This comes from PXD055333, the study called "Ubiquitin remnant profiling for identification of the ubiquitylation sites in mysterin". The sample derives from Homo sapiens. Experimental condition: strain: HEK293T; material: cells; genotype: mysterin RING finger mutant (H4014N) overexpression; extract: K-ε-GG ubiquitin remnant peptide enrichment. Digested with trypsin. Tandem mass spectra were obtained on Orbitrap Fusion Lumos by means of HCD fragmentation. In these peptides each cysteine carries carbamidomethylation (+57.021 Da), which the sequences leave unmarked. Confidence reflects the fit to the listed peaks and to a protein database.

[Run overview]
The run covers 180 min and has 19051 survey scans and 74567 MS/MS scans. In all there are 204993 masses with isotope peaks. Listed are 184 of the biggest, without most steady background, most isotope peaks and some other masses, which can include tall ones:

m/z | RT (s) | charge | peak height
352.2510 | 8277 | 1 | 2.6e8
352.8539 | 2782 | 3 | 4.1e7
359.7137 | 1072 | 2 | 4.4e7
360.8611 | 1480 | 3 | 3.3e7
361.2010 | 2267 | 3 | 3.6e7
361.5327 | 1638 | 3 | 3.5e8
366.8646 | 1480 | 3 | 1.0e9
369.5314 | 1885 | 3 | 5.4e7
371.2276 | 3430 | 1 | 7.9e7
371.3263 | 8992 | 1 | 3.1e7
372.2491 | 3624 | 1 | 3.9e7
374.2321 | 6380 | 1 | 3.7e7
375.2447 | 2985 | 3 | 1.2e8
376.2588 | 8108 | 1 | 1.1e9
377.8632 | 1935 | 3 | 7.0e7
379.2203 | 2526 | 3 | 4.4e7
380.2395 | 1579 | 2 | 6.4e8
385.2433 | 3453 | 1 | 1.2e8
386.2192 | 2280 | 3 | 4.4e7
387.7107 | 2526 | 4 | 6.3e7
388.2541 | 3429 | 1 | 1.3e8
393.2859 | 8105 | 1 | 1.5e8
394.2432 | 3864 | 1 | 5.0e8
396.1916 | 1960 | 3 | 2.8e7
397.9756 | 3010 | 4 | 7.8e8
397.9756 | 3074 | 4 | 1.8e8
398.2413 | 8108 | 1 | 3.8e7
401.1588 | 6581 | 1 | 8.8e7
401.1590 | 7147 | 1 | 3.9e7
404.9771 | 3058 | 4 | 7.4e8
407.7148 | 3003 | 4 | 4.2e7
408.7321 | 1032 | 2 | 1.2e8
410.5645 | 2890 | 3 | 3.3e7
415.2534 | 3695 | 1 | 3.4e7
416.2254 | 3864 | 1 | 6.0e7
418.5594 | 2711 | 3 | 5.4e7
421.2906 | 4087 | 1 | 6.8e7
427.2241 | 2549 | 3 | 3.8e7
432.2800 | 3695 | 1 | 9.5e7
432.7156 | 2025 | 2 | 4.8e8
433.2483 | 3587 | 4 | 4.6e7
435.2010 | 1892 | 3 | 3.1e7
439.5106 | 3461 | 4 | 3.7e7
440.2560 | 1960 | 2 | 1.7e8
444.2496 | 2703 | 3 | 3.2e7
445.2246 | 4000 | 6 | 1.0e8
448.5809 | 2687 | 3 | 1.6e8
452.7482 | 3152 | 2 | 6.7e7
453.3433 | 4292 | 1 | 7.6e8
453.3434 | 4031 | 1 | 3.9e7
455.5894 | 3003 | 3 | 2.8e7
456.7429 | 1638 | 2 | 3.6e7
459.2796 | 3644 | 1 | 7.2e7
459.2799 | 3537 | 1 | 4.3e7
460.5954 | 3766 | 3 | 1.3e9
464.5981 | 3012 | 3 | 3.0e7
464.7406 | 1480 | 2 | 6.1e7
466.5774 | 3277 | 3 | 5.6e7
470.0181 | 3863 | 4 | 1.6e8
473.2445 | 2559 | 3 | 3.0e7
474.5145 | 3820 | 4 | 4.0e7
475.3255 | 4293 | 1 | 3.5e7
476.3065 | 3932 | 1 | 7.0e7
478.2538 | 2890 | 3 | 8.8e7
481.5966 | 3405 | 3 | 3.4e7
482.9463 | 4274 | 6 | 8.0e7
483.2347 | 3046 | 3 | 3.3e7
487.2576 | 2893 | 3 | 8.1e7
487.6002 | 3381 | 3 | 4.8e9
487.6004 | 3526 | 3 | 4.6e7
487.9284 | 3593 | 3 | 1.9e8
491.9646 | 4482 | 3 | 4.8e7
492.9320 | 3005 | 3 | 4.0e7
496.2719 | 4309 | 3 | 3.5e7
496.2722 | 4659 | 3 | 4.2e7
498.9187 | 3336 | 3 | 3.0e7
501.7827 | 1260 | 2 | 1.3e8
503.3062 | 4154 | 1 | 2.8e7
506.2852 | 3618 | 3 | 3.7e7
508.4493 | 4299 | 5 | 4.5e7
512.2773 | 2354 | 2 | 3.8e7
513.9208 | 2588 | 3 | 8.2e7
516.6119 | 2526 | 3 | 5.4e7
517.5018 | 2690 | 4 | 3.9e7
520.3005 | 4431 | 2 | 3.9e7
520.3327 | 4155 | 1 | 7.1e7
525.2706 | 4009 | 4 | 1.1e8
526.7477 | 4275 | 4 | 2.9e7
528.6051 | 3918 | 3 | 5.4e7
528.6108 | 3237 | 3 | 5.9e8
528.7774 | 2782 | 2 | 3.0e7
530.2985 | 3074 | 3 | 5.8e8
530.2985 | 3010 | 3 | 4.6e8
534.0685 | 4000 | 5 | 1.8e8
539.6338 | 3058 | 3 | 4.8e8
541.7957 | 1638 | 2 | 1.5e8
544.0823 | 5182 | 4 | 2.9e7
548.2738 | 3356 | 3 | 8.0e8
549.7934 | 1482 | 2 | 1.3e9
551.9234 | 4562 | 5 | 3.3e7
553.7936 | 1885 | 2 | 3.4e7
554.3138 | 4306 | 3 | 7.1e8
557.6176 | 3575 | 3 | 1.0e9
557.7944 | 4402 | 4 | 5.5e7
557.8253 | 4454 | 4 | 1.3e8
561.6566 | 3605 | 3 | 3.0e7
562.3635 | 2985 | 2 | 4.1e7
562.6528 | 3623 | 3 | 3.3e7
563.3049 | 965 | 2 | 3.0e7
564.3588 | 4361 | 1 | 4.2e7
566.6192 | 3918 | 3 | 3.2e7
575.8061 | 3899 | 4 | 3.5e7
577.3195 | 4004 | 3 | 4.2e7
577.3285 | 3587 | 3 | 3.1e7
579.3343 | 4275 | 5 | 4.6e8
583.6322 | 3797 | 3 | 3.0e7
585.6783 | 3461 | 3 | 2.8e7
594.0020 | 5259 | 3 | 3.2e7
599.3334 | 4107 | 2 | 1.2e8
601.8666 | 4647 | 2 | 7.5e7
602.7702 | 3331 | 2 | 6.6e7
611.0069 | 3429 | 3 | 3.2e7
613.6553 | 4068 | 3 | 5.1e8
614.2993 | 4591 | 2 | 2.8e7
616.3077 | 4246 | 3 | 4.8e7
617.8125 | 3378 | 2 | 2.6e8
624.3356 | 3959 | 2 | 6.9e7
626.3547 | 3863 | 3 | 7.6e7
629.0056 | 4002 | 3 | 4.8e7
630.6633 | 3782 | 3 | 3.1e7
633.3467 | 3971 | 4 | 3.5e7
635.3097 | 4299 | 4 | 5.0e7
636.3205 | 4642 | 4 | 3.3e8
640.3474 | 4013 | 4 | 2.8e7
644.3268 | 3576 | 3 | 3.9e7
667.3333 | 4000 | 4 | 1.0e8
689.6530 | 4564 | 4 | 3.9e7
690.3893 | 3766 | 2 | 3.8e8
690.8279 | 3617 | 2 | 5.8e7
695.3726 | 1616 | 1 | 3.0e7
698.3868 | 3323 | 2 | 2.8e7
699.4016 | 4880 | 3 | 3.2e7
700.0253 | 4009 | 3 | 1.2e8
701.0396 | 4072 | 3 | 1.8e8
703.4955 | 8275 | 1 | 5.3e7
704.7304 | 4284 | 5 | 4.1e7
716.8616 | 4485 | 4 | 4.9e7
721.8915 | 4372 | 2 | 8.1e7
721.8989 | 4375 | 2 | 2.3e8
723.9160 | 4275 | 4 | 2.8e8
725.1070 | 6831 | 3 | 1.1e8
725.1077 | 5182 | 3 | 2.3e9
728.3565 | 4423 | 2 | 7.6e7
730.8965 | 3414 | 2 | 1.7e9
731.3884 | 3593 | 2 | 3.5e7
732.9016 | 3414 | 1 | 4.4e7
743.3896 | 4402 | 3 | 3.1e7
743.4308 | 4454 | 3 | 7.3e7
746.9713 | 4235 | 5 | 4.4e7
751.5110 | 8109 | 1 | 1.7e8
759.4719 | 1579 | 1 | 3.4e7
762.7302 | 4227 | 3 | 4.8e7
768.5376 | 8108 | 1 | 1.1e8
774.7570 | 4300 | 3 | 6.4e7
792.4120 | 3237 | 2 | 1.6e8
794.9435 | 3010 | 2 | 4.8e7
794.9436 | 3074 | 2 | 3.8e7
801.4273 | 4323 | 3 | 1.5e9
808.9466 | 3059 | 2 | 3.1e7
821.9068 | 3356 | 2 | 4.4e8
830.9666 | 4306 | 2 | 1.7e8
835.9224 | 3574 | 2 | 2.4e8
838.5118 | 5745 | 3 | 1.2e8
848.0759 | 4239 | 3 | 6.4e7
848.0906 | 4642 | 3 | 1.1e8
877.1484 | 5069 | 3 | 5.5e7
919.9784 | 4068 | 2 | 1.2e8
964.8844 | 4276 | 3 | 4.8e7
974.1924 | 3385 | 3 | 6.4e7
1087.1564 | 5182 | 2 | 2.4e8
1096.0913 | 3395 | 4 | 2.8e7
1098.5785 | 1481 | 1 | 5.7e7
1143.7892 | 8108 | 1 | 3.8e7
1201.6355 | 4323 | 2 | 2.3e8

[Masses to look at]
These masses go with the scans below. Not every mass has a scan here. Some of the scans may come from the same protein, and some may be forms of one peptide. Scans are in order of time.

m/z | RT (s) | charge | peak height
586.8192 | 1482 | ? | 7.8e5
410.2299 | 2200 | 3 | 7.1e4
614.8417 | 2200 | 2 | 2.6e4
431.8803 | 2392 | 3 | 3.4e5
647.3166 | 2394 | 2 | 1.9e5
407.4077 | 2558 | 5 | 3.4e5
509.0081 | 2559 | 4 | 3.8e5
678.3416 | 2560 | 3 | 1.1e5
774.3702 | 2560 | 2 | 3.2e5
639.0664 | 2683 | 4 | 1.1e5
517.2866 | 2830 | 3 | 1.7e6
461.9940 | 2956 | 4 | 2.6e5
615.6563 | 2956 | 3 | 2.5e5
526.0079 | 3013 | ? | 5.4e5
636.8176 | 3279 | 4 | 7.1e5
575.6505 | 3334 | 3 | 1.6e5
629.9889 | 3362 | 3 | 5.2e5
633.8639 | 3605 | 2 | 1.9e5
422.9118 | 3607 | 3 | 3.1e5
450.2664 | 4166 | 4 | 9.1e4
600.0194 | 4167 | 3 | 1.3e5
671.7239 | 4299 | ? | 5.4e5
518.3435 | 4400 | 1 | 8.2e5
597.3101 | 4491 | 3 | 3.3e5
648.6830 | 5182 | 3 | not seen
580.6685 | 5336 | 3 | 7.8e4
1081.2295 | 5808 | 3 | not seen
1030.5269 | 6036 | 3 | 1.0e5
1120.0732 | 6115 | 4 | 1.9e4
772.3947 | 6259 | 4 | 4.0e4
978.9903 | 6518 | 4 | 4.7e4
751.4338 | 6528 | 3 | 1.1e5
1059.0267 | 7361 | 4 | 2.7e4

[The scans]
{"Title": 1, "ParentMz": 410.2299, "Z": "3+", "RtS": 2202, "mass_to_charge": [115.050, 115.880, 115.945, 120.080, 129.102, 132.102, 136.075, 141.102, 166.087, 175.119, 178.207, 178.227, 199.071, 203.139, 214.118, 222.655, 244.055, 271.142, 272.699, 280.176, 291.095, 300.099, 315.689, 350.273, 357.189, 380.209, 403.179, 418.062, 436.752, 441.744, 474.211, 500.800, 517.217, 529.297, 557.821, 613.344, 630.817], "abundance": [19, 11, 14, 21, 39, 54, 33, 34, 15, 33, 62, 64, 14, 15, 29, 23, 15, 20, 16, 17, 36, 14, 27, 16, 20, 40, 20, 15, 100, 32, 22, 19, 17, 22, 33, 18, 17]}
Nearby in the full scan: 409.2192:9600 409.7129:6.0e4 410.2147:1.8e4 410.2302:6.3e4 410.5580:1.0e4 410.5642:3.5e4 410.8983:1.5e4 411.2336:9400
Peaks accounted for:
175.12 y1 +R
222.66 y3^2+ +IR
315.69 y5^2+ +GE
380.21 y6^2+ +E
436.75 y7^2+ +L
557.82 y8^2+ +K[+114.0429]
357.19 b2 +NK[+114.0429]
613.34 y5-NH3
Candidate peptides:
* NK[+114.0429]LEGEIRR | confident, 99%
From: Angiomotin (AMOT, Q4VCS5) (or a close relative)

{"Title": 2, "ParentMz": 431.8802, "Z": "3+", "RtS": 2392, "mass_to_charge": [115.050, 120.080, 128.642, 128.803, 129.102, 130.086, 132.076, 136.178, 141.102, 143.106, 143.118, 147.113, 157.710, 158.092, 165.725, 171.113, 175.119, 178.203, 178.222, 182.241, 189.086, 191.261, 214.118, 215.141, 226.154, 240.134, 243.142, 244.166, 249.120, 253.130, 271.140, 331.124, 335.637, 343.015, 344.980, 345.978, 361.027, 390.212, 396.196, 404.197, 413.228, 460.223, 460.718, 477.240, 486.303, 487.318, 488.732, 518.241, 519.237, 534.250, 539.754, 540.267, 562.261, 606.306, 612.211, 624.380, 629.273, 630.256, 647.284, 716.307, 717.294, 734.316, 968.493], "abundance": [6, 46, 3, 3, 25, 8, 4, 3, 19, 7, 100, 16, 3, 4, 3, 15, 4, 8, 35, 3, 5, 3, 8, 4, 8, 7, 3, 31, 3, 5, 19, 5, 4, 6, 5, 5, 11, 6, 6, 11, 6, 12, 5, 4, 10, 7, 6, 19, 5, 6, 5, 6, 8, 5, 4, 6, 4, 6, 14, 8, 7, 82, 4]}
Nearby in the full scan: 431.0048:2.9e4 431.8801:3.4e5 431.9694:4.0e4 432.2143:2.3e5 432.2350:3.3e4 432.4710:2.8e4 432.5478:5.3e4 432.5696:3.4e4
Peaks accounted for:
147.11 y1 +K
244.17 y2 +P
404.20 y3 +C
518.24 y4 +N
647.28 y5 +E
734.32 y6 +S
488.73 y7^2+ +K[+114.0429]
562.26 y8^2+ +F
171.11 b2 +GL
129.10 y1-H2O
130.09 y1-NH3
226.15 y2-H2O
629.27 y5-H2O
630.26 y5-NH3
716.31 y6-H2O
717.29 y6-NH3
143.12 a2
331.12 internal SEN
390.21 internal FK[+114.0429]
120.08 Imm-F
Candidate peptides:
* GLFK[+114.0429]SENCPK | confident, 99%
From: La-related protein 4 (LARP4, Q71RC2)

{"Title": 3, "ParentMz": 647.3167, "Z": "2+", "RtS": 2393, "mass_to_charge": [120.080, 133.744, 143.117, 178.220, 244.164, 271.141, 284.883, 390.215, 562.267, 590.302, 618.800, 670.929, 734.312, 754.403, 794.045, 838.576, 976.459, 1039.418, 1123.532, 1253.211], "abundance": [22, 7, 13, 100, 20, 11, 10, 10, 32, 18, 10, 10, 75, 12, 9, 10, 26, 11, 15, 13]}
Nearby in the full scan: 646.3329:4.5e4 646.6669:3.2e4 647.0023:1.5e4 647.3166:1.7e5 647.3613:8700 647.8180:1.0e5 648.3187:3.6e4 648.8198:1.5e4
The same neutral mass as scan 2, in a different charge state and at about the same time. The peaks in common include scan 2's y2, y6 and y8^2+.
Peaks accounted for:
244.16 y2 +PK
734.31 y6
976.46 y7 +K[+114.0429]
1123.53 y8 +F
562.27 y8^2+
618.80 y9^2+ +L
143.12 a2
390.22 internal FK[+114.0429]
120.08 Imm-F
Candidate peptides:
* GLFK[+114.0429]SENCPK | confident, 99%
From: La-related protein 4 (LARP4, Q71RC2)

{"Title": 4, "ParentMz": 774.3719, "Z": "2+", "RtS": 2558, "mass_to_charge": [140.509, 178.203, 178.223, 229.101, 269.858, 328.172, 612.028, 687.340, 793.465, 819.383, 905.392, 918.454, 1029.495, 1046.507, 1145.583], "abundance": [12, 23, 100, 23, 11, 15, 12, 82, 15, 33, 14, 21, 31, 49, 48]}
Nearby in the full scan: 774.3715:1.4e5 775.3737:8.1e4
Peaks accounted for:
819.38 y6
918.45 y7 +V
1046.51 y8 +Q
1145.58 y9 +V
687.34 y11^2+ +PM
1029.50 y8-NH3
229.10 internal PM
328.17 internal PMV
Candidate peptides:
* SSPMVQVDEK[+114.0429]GEK | likely, 75%
* SSPMVQVDEKGEK[+114.0429] | unlikely, 15%
Localization is not certain.
From: La-related protein 4 (LARP4, Q71RC2)

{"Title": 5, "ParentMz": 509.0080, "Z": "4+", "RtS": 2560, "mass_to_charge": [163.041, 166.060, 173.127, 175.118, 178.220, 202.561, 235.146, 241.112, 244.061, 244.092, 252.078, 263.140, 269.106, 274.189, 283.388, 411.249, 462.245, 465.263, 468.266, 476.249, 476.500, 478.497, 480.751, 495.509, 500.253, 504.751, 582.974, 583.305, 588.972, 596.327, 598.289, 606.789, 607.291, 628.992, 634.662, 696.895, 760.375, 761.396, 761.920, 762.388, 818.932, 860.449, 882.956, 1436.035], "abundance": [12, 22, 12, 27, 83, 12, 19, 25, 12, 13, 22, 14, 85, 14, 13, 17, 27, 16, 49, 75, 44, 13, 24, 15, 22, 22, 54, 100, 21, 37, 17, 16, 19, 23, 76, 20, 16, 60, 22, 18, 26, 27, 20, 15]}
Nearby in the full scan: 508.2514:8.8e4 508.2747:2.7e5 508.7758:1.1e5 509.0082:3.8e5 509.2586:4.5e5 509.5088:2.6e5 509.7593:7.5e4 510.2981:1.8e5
Peaks accounted for:
175.12 y1 +R
274.19 y2 +V
411.25 y3 +H
468.27 y4 +G
596.33 y5 +Q
696.90 y11^2+
818.93 y13^2+ +DE
882.96 y14^2+ +Q
588.97 y14^3+
634.66 y15^3+ +H
476.25 y15^4+
269.11 b2 +MH
598.29 b10^2+
241.11 a2
504.75 prec-NH3^4+
476.50 y15^4+ isotope
Candidate peptides:
* MHQDEGLRDLK[+114.0429]QGHVR | confident, 99%
From: Angiomotin (AMOT, Q4VCS5)

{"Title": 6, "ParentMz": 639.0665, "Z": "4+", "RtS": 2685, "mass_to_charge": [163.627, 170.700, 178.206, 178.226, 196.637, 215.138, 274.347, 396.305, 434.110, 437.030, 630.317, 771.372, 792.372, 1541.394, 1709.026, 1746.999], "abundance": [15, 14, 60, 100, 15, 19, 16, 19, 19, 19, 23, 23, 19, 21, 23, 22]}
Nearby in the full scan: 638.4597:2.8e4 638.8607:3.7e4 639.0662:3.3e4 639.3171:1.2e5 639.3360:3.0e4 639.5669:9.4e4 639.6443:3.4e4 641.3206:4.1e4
Peaks accounted for:
792.37 y7
771.37 y13^2+
630.32 y5-H2O
215.14 a2
Candidate peptides:
* LETANK[+114.0429]QLAEKEYEGSEDTRK | unlikely, 30%
* LETANKQLAEK[+114.0429]EYEGSEDTRK | unlikely, 30%
* anything else | possible, 40%
Localization is not certain.
From: Angiomotin (AMOT, Q4VCS5), if the peptide is right

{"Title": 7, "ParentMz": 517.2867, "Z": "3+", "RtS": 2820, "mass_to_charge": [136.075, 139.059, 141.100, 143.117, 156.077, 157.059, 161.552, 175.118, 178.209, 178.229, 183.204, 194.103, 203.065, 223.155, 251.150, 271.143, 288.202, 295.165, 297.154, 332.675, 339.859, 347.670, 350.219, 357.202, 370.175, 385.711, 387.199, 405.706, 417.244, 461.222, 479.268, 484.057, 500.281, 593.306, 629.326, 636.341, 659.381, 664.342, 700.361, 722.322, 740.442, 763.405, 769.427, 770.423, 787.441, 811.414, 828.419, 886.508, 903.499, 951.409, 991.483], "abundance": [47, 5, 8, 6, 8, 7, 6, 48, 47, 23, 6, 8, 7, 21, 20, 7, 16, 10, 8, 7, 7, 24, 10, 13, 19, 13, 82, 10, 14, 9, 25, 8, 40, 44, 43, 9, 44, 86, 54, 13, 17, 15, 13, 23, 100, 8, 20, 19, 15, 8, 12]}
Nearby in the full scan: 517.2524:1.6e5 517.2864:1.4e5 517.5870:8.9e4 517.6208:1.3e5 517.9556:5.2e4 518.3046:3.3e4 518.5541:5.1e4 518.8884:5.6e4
Peaks accounted for:
175.12 y1 +R
288.20 y2 +L
417.24 y3 +E
659.38 y4 +K[+114.0429]
787.44 y5 +Q
886.51 y6 +V
251.15 b2 +HI
350.22 b3 +V
479.27 b4 +E
593.31 b5 +N
297.15 b5^2+
664.34 b6 +A
332.68 b6^2+
763.41 b7 +V
769.43 y5-H2O
770.42 y5-NH3
385.71 y5-NH3^2+
223.16 a2
636.34 a6
Candidate peptides:
* HIVENAVQK[+114.0429]ELR | confident, 99%
From: Importin-5 (IPO5, O00410)

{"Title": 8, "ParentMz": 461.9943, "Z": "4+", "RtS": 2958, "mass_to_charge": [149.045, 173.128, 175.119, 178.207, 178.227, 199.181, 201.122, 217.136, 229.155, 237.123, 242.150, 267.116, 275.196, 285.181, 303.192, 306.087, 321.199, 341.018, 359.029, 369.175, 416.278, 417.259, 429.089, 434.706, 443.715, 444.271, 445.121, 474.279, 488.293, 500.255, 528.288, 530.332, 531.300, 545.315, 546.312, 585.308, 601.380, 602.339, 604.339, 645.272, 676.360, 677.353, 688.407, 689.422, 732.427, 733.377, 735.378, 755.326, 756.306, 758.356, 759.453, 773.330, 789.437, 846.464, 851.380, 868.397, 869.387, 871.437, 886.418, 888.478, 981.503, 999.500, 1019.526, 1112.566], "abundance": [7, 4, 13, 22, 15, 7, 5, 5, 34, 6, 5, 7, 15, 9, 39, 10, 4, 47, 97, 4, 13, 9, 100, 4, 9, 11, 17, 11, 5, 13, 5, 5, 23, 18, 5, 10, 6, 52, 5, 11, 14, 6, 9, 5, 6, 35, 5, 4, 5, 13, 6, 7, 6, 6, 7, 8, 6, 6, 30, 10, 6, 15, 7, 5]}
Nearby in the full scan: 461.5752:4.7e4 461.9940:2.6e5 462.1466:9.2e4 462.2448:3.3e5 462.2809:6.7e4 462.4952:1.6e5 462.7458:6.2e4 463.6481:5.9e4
Peaks accounted for:
175.12 y1 +R
417.26 y2 +K[+114.0429]
531.30 y3 +N
602.34 y4 +A
733.38 y5 +M
846.46 y6 +L
242.15 b2 +IQ
886.42 b7
443.72 b7^2+
999.50 b8 +I
500.26 b8^2+
585.31 y4-NH3
868.40 b7-H2O
869.39 b7-NH3
434.71 b7-H2O^2+
Candidate peptides:
* IQKEEEEILMANK[+114.0429]R | confident, 99%
From: Angiomotin (AMOT, Q4VCS5)

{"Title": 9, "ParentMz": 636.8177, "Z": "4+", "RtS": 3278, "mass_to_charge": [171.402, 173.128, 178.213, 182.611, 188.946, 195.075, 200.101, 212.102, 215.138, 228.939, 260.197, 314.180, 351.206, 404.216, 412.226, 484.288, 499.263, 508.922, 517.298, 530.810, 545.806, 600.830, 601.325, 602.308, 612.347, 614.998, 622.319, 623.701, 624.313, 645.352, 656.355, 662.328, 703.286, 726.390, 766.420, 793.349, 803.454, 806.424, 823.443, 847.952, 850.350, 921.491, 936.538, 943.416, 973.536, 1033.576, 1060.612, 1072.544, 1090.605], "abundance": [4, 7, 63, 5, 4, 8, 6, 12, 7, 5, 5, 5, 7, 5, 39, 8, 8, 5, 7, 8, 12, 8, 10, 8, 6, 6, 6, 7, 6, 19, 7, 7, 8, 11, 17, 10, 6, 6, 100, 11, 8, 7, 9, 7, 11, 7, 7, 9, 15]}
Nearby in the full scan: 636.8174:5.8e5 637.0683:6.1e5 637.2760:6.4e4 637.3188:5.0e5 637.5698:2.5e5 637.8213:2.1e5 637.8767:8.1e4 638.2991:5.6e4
Peaks accounted for:
260.20 y2 +LK
484.29 y4 +HS
612.35 y5 +Q
726.39 y6 +N
823.44 y7 +P
412.23 y7^2+
936.54 y8 +L
1033.58 y9 +P
517.30 y9^2+
1090.61 y10 +G
545.81 y10^2+
645.35 y12^2+ +AQ
766.42 y13^2+ +K[+114.0429]
847.95 y14^2+ +Y
921.49 y15^2+ +F
212.10 b2 +NP
703.29 b7
850.35 b8 +F
806.42 y7-NH3
600.83 y11-H2O^2+
601.33 y11-NH3^2+
195.08 b2-NH3
314.18 internal K[+114.0429]A
499.26 internal K[+114.0429]AQG
624.31 internal FYK[+114.0429]A
Candidate peptides:
* NPTSSSEFYK[+114.0429]AQGPLPNQHSLK | confident, 99%
From: Angiomotin (AMOT, Q4VCS5)

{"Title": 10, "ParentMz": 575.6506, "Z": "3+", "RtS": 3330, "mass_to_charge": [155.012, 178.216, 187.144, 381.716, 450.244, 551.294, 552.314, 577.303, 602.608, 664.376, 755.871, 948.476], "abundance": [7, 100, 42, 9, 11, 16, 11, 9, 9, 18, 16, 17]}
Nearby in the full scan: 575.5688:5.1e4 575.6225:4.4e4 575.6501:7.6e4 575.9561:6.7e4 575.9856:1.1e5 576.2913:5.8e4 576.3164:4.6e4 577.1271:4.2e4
Peaks accounted for:
577.30 y5
948.48 y7 +EK[+114.0429]
551.29 b5
664.38 b6 +I
187.14 a2
450.24 internal LHAQ
Candidate peptides:
* TLHAQIIEK[+114.0429]DAMIK | probable, 90%
From: Angiomotin (AMOT, Q4VCS5)

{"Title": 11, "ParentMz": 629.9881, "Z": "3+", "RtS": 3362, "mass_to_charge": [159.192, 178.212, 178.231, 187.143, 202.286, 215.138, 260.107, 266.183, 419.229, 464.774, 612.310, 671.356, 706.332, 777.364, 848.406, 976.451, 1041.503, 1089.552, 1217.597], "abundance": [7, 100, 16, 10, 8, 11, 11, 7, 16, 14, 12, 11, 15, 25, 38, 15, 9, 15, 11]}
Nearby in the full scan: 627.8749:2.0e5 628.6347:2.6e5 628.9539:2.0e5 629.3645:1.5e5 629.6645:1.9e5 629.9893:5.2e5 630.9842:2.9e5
Peaks accounted for:
706.33 y4
777.36 y5 +A
848.41 y6 +A
976.45 y7 +Q
1089.55 y8 +L
1217.60 y9 +Q
260.11 b2 +MQ
671.36 b6
Candidate peptides:
* MQQALVQLQAACEK[+114.0429]R | confident, 99%
From: Angiomotin (AMOT, Q4VCS5)

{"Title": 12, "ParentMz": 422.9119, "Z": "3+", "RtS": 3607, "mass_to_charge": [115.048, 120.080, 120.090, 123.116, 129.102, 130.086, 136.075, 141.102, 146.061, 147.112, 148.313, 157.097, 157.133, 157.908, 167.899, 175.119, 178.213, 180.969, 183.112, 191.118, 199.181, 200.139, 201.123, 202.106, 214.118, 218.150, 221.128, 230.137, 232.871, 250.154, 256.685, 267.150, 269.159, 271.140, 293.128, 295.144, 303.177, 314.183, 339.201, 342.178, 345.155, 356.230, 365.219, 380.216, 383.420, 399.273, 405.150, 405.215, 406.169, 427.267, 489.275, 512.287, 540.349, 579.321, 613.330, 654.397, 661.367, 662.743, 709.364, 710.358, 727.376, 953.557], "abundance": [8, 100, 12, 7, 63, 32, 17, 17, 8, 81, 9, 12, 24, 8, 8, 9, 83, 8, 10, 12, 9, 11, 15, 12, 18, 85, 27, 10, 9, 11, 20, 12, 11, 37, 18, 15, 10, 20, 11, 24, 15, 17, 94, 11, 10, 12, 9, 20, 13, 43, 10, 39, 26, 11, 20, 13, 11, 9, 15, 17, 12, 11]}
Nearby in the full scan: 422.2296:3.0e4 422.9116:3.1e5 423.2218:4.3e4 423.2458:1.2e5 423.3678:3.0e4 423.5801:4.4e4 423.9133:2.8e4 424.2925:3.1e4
Peaks accounted for:
147.11 y1 +K
218.15 y2 +A
365.22 y3 +F
183.11 y3^2+
512.29 y4 +F
613.33 y5 +T
727.38 y6 +N
356.23 b2 +IK[+114.0429]
427.27 b3 +A
540.35 b4 +I
654.40 b5 +N
129.10 y1-H2O
130.09 y1-NH3
200.14 y2-H2O
201.12 y2-NH3
709.36 y6-H2O
710.36 y6-NH3
339.20 b2-NH3
399.27 a3
267.15 internal FF-CO
295.14 internal FF
314.18 internal K[+114.0429]A
120.08 Imm-F
Candidate peptides:
* IK[+114.0429]AINTFFAK | confident, 99%
From: La-related protein 4 (LARP4, Q71RC2)

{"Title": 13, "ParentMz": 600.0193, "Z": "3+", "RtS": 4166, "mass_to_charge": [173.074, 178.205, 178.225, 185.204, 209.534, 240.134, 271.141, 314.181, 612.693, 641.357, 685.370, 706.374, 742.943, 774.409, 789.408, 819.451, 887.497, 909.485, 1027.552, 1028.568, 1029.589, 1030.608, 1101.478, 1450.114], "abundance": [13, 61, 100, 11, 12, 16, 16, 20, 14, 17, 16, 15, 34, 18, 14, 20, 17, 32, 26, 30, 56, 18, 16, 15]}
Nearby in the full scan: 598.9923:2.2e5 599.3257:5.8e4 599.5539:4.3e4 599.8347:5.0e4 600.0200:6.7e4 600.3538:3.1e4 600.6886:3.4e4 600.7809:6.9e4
Peaks accounted for:
706.37 y7
819.45 y8 +L
1029.59 y10 +PL
742.94 y14^2+
314.18 b2 +AK[+114.0429]
641.36 b5 +VDL
Candidate peptides:
* AK[+114.0429]VDLKPLLSSLSANK | probable, 90%
From: Eukaryotic translation initiation factor 4E transporter (EIF4ENIF1, Q9NRA8)

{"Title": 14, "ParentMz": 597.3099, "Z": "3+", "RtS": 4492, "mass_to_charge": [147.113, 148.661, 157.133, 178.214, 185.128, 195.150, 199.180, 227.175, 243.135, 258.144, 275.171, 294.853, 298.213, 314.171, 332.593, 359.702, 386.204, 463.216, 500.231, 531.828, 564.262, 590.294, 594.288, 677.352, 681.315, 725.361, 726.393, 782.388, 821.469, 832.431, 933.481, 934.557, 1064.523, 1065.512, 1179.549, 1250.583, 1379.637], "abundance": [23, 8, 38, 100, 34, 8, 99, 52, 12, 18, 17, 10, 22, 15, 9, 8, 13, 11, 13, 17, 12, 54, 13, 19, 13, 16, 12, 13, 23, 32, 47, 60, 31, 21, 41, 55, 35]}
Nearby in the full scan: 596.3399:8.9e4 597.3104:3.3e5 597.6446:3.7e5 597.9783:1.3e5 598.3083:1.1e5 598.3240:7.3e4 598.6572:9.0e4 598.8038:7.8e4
Peaks accounted for:
147.11 y1 +K
275.17 y2 +Q
590.29 y4 +WE
832.43 y5 +K[+114.0429]
933.48 y6 +T
1064.52 y7 +M
1179.55 y8 +D
1250.58 y9 +A
1379.64 y10 +E
227.18 b2 +IL
298.21 b3 +A
258.14 y2-NH3
386.20 y3-H2O
681.32 y10-H2O^2+
199.18 a2
157.13 internal LA-CO
185.13 internal LA
243.14 internal LE
314.17 internal ALE
Candidate peptides:
* ILALEADMTK[+114.0429]WEQK | confident, 99%
From: Angiomotin (AMOT, Q4VCS5) (or a close relative)

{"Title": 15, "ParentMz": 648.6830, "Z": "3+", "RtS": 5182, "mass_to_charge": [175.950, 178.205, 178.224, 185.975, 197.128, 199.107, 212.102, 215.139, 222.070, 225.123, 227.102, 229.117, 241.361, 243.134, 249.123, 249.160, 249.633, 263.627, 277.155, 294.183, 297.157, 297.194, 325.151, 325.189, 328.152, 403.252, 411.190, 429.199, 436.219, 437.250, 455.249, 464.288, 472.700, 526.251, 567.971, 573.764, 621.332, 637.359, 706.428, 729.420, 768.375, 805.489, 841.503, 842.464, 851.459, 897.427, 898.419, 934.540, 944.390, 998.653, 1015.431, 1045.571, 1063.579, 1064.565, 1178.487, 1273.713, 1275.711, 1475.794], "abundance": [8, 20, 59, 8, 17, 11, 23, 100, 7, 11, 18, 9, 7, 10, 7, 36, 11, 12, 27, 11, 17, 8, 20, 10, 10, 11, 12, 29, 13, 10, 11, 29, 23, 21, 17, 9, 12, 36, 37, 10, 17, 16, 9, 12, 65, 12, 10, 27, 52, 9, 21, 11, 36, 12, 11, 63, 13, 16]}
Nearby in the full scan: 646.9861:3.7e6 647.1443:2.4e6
Peaks accounted for:
294.18 y2 +FK
464.29 y4 +GL
706.43 y5 +K[+114.0429]
805.49 y6 +V
403.25 y6^2+
934.54 y7 +E
1063.58 y8 +E
1273.71 y10 +PI
637.36 y10^2+
1475.79 y12 +TT
851.46 y14^2+ +PE
567.97 y14^3+
243.13 b2 +EI
768.38 b7
277.16 y2-NH3
1045.57 y8-H2O
842.46 y14-H2O^2+
225.12 b2-H2O
215.14 a2
199.11 internal TP
227.10 internal PE
229.12 internal EV
328.15 internal PET
429.20 internal PETT
526.25 internal PETTP
Candidate peptides:
* EIPETTPIEEVK[+114.0429]GLFK | confident, 99%
From: La-related protein 4 (LARP4, Q71RC2)

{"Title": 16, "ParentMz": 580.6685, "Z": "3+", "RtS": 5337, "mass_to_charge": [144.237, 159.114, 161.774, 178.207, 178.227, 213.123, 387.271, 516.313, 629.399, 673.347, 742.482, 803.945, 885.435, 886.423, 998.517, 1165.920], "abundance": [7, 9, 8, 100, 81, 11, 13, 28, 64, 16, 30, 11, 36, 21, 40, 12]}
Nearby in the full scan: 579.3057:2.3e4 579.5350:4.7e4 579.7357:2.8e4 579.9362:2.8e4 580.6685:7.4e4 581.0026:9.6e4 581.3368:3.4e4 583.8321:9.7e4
Peaks accounted for:
387.27 y3 +VLR
516.31 y4 +E
629.40 y5 +L
742.48 y6 +I
673.35 b5
885.44 b7 +PD
998.52 b8 +L
Candidate peptides:
* K[+114.0429]LTTDPDLILEVLR | probable, 90%
From: La-related protein 4 (LARP4, Q71RC2)

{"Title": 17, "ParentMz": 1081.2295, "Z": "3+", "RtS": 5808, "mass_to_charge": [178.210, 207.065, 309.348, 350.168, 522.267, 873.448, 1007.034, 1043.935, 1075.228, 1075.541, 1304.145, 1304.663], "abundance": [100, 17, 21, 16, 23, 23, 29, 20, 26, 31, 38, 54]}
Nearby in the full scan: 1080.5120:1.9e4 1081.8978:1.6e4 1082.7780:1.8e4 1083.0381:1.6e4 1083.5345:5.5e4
Peaks accounted for:
873.45 y14^2+
1007.03 y17^2+ +PGI
1304.15 y21^2+
522.27 b5
1075.23 prec-H2O^3+
1075.54 prec-NH3^3+
Candidate peptides:
* EAALHIFWNFPGIFGNQQQHYLDVIKR | possible, 60%
* anything else | possible, 40%
From: Importin-5 (IPO5, O00410), if the peptide is right

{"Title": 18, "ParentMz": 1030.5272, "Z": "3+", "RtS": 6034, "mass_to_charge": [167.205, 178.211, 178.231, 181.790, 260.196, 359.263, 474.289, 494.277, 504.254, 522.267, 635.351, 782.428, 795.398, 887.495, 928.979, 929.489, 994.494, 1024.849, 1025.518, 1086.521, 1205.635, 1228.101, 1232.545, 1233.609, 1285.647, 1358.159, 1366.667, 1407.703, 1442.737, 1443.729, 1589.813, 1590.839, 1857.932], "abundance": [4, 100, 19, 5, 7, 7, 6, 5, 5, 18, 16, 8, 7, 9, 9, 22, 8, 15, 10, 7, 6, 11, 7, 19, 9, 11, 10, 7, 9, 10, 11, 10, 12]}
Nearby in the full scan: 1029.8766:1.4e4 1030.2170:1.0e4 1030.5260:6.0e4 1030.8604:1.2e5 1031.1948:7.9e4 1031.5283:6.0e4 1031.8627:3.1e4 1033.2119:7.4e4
Peaks accounted for:
260.20 y2 +IK
359.26 y3 +V
474.29 y4 +D
887.50 y7 +HYL
1442.74 y12
1589.81 y13 +F
795.40 y13^2+
928.98 y16^2+ +PGI
1228.10 y20^2+
522.27 b5
635.35 b6 +I
782.43 b7 +F
1086.52 b9 +W[+3.9949]N
1233.61 b10 +F
504.25 b5-H2O
1024.85 prec-NH3^3+
1443.73 y12 isotope
Candidate peptides:
* EAALHIFW[+3.9949]NFPGIFGNQQQHYLDVIK | possible, 40%
* anything else | possible, 60%
From: Importin-5 (IPO5, O00410), if the peptide is right

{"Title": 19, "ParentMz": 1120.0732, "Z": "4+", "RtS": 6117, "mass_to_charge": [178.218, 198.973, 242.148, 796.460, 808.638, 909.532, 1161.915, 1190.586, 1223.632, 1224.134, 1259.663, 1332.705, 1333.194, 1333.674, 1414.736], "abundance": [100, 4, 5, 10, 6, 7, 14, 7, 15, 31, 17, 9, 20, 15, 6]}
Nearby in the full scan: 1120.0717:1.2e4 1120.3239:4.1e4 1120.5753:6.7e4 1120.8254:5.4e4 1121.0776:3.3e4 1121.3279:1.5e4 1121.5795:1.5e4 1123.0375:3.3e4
Peaks accounted for:
1223.63 y20^2+
1332.71 y22^2+ +FA
242.15 b3 +LAG
796.46 b8
909.53 b9 +L
1224.13 y20^2+ isotope
Candidate peptides:
* LAGLEQAILSPGQNSGNYFAPIPLEDHAENK[+114.0429]VDILEMLQK | possible, 55%
* anything else | possible, 45%
From: Eukaryotic translation initiation factor 4E transporter (EIF4ENIF1, Q9NRA8), if the peptide is right

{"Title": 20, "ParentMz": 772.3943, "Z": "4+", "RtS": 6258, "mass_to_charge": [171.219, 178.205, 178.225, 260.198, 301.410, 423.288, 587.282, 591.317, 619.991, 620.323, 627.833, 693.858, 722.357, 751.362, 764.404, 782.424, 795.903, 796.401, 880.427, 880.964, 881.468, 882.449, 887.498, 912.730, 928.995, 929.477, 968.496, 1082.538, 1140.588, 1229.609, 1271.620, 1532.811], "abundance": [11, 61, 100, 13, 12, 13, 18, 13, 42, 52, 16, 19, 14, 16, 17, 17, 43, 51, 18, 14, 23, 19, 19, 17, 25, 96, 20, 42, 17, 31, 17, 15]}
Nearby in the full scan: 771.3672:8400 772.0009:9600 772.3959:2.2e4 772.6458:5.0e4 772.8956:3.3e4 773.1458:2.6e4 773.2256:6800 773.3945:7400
Peaks accounted for:
260.20 y2 +IK
887.50 y7
693.86 y11^2+
722.36 y12^2+ +G
795.90 y13^2+ +F
880.96 y15^2+ +GI
929.48 y16^2+ +P
619.99 y16^3+
782.42 b7
968.50 b8 +W
1082.54 b9 +N
1229.61 b10 +F
627.83 y10-NH3^2+
764.40 b7-H2O
587.28 internal PGIFGN[+0.9840]
620.32 y16^3+ isotope
796.40 y13^2+ isotope
881.47 y15^2+ isotope
Candidate peptides:
* EAALHIFWNFPGIFGN[+0.9840]QQQHYLDVIK | possible, 55%
* EAALHIFWNFPGIFGNQQ[+0.9840]QHYLDVIK | unlikely, 10%
* EAALHIFWNFPGIFGNQQQ[+0.9840]HYLDVIK | unlikely, 10%
* EAALHIFWNFPGIFGNQ[+0.9840]QQHYLDVIK | unlikely, 10%
Localization is not certain.
From: Importin-5 (IPO5, O00410)

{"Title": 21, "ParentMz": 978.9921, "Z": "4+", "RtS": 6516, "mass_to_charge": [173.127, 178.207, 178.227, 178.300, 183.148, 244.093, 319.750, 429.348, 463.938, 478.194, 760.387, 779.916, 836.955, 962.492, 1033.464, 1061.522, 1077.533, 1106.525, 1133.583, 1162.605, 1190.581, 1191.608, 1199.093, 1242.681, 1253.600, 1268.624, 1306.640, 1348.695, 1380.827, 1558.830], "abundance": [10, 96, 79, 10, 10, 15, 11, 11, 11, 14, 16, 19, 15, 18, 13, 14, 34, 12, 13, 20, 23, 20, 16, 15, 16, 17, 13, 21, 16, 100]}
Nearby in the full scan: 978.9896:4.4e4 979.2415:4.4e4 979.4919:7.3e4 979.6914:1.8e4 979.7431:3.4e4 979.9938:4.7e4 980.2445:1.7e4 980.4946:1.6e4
Peaks accounted for:
962.49 y8
1162.61 y10 +TV
1348.70 y11 +W
1558.83 y13 +PI
779.92 y13^2+
244.09 b2 +EN
1077.53 b8
760.39 y6-NH3
1253.60 y21-NH3^2+
478.19 internal SDQF
Candidate peptides:
* ENLSK[+114.0429]DLYLISQMDSDQFIPIWTVANMEEIKK | possible, 60%
* anything else | possible, 40%
From: La-related protein 4 (LARP4, Q71RC2), if the peptide is right

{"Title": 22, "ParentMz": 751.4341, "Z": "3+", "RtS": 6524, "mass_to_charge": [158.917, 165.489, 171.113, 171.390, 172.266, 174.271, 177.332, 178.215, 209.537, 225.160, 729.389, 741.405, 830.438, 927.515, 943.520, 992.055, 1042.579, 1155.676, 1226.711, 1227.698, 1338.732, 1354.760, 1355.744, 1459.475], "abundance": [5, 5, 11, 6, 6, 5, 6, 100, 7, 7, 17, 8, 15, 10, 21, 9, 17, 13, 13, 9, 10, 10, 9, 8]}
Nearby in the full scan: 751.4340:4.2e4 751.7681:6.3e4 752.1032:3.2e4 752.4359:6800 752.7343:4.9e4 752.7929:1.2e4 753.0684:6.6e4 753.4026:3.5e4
Peaks accounted for:
729.39 y6
830.44 y7 +T
943.52 y8 +L
1042.58 y9 +V
1155.68 y10 +L
1226.71 y11 +A
1354.76 y12 +Q
992.06 y18^2+
171.11 b2 +GI
Candidate peptides:
* GIVSLSDILQALVLTGGEKK[+114.0429]P | possible, 45%
* GIVSLSDILQALVLTGGEK[+114.0429]KP | possible, 40%
Localization is not certain.
From: 5'-AMP-activated protein kinase subunit gamma-1 (PRKAG1, P54619)

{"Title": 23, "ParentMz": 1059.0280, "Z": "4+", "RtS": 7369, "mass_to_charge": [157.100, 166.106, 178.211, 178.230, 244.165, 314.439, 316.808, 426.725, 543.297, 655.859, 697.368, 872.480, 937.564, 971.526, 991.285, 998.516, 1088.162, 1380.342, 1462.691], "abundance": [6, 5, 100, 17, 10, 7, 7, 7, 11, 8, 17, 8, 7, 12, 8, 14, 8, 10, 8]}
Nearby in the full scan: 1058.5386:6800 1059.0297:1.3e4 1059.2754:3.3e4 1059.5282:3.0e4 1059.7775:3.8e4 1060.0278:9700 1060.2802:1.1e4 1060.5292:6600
Peaks accounted for:
244.17 y2 +PK
872.48 y8
971.53 y9 +V
697.37 b6
998.52 b9 +PGF
655.86 b12^2+ +LQA
543.30 internal PGFLQ
Candidate peptides:
* HFADLLPGFLQAVNDSCYQNDDSVLK[+114.0429]SLVEIADTVPK | possible, 60%
* anything else | possible, 40%
From: Importin-5 (IPO5, O00410), if the peptide is right

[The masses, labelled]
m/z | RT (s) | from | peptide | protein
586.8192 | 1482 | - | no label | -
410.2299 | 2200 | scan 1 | NK[+114.0429]LEGEIRR | AMOT (or a close relative)
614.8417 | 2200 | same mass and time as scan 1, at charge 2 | NK[+114.0429]LEGEIRR | AMOT (or a close relative)
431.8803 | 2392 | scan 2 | GLFK[+114.0429]SENCPK | LARP4
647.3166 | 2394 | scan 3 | GLFK[+114.0429]SENCPK | LARP4
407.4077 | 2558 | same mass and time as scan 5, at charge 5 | MHQDEGLRDLK[+114.0429]QGHVR | AMOT
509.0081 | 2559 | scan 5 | MHQDEGLRDLK[+114.0429]QGHVR | AMOT
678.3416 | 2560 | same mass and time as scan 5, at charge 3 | MHQDEGLRDLK[+114.0429]QGHVR | AMOT
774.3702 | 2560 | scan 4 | SSPMVQVDEK[+114.0429]GEK (site uncertain) | LARP4
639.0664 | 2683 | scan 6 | LETANK[+114.0429]QLAEKEYEGSEDTRK (only a guess) | AMOT, if the peptide is right
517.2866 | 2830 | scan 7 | HIVENAVQK[+114.0429]ELR | IPO5
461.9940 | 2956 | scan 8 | IQKEEEEILMANK[+114.0429]R | AMOT
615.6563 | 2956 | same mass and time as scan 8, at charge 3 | IQKEEEEILMANK[+114.0429]R | AMOT
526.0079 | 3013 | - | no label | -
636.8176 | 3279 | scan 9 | NPTSSSEFYK[+114.0429]AQGPLPNQHSLK | AMOT
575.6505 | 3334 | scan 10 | TLHAQIIEK[+114.0429]DAMIK | AMOT
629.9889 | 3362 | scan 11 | MQQALVQLQAACEK[+114.0429]R | AMOT
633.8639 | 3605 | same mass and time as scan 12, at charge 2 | IK[+114.0429]AINTFFAK | LARP4
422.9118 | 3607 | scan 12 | IK[+114.0429]AINTFFAK | LARP4
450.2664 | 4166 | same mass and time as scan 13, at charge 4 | AK[+114.0429]VDLKPLLSSLSANK | EIF4ENIF1
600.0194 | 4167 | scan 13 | AK[+114.0429]VDLKPLLSSLSANK | EIF4ENIF1
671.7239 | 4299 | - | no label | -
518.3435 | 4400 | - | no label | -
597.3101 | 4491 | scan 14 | ILALEADMTK[+114.0429]WEQK | AMOT (or a close relative)
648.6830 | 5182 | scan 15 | EIPETTPIEEVK[+114.0429]GLFK | LARP4
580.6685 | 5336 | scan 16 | K[+114.0429]LTTDPDLILEVLR | LARP4
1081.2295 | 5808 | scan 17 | EAALHIFWNFPGIFGNQQQHYLDVIKR (uncertain) | IPO5, if the peptide is right
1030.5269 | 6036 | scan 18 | EAALHIFW[+3.9949]NFPGIFGNQQQHYLDVIK (only a guess) | IPO5, if the peptide is right
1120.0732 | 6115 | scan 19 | LAGLEQAILSPGQNSGNYFAPIPLEDHAENK[+114.0429]VDILEMLQK (uncertain) | EIF4ENIF1, if the peptide is right
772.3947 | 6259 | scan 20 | EAALHIFWNFPGIFGN[+0.9840]QQQHYLDVIK (site uncertain) | IPO5
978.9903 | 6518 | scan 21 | ENLSK[+114.0429]DLYLISQMDSDQFIPIWTVANMEEIKK (uncertain) | LARP4, if the peptide is right
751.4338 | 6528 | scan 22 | GIVSLSDILQALVLTGGEKK[+114.0429]P (site uncertain) | PRKAG1
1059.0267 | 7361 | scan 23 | HFADLLPGFLQAVNDSCYQNDDSVLK[+114.0429]SLVEIADTVPK (uncertain) | IPO5, if the peptide is right

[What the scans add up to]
- Scans 1, 5, 8, 9, 10, 11 and 14: 7 peptides of Angiomotin (AMOT, Q4VCS5). These scans cover residues 157-172, 210-231, 495-503, 606-620, 671-684, 727-740 and 750-763 of its 1084 residues. 2 of the peptides could also come from a close relative. Scan 6 may belong here too.
- Scans 2, 3, 4, 12, 15 and 16: 5 peptides of La-related protein 4 (LARP4, Q71RC2). These scans cover residues 165-191, 205-226 and 271-280 of its 724 residues. Scan 21 may belong here too.
- Scans 7 and 20: 2 peptides of Importin-5 (IPO5, O00410). These scans cover residues 149-174 and 540-551 of its 1097 residues. Scans 17, 18 and 23 may belong here too.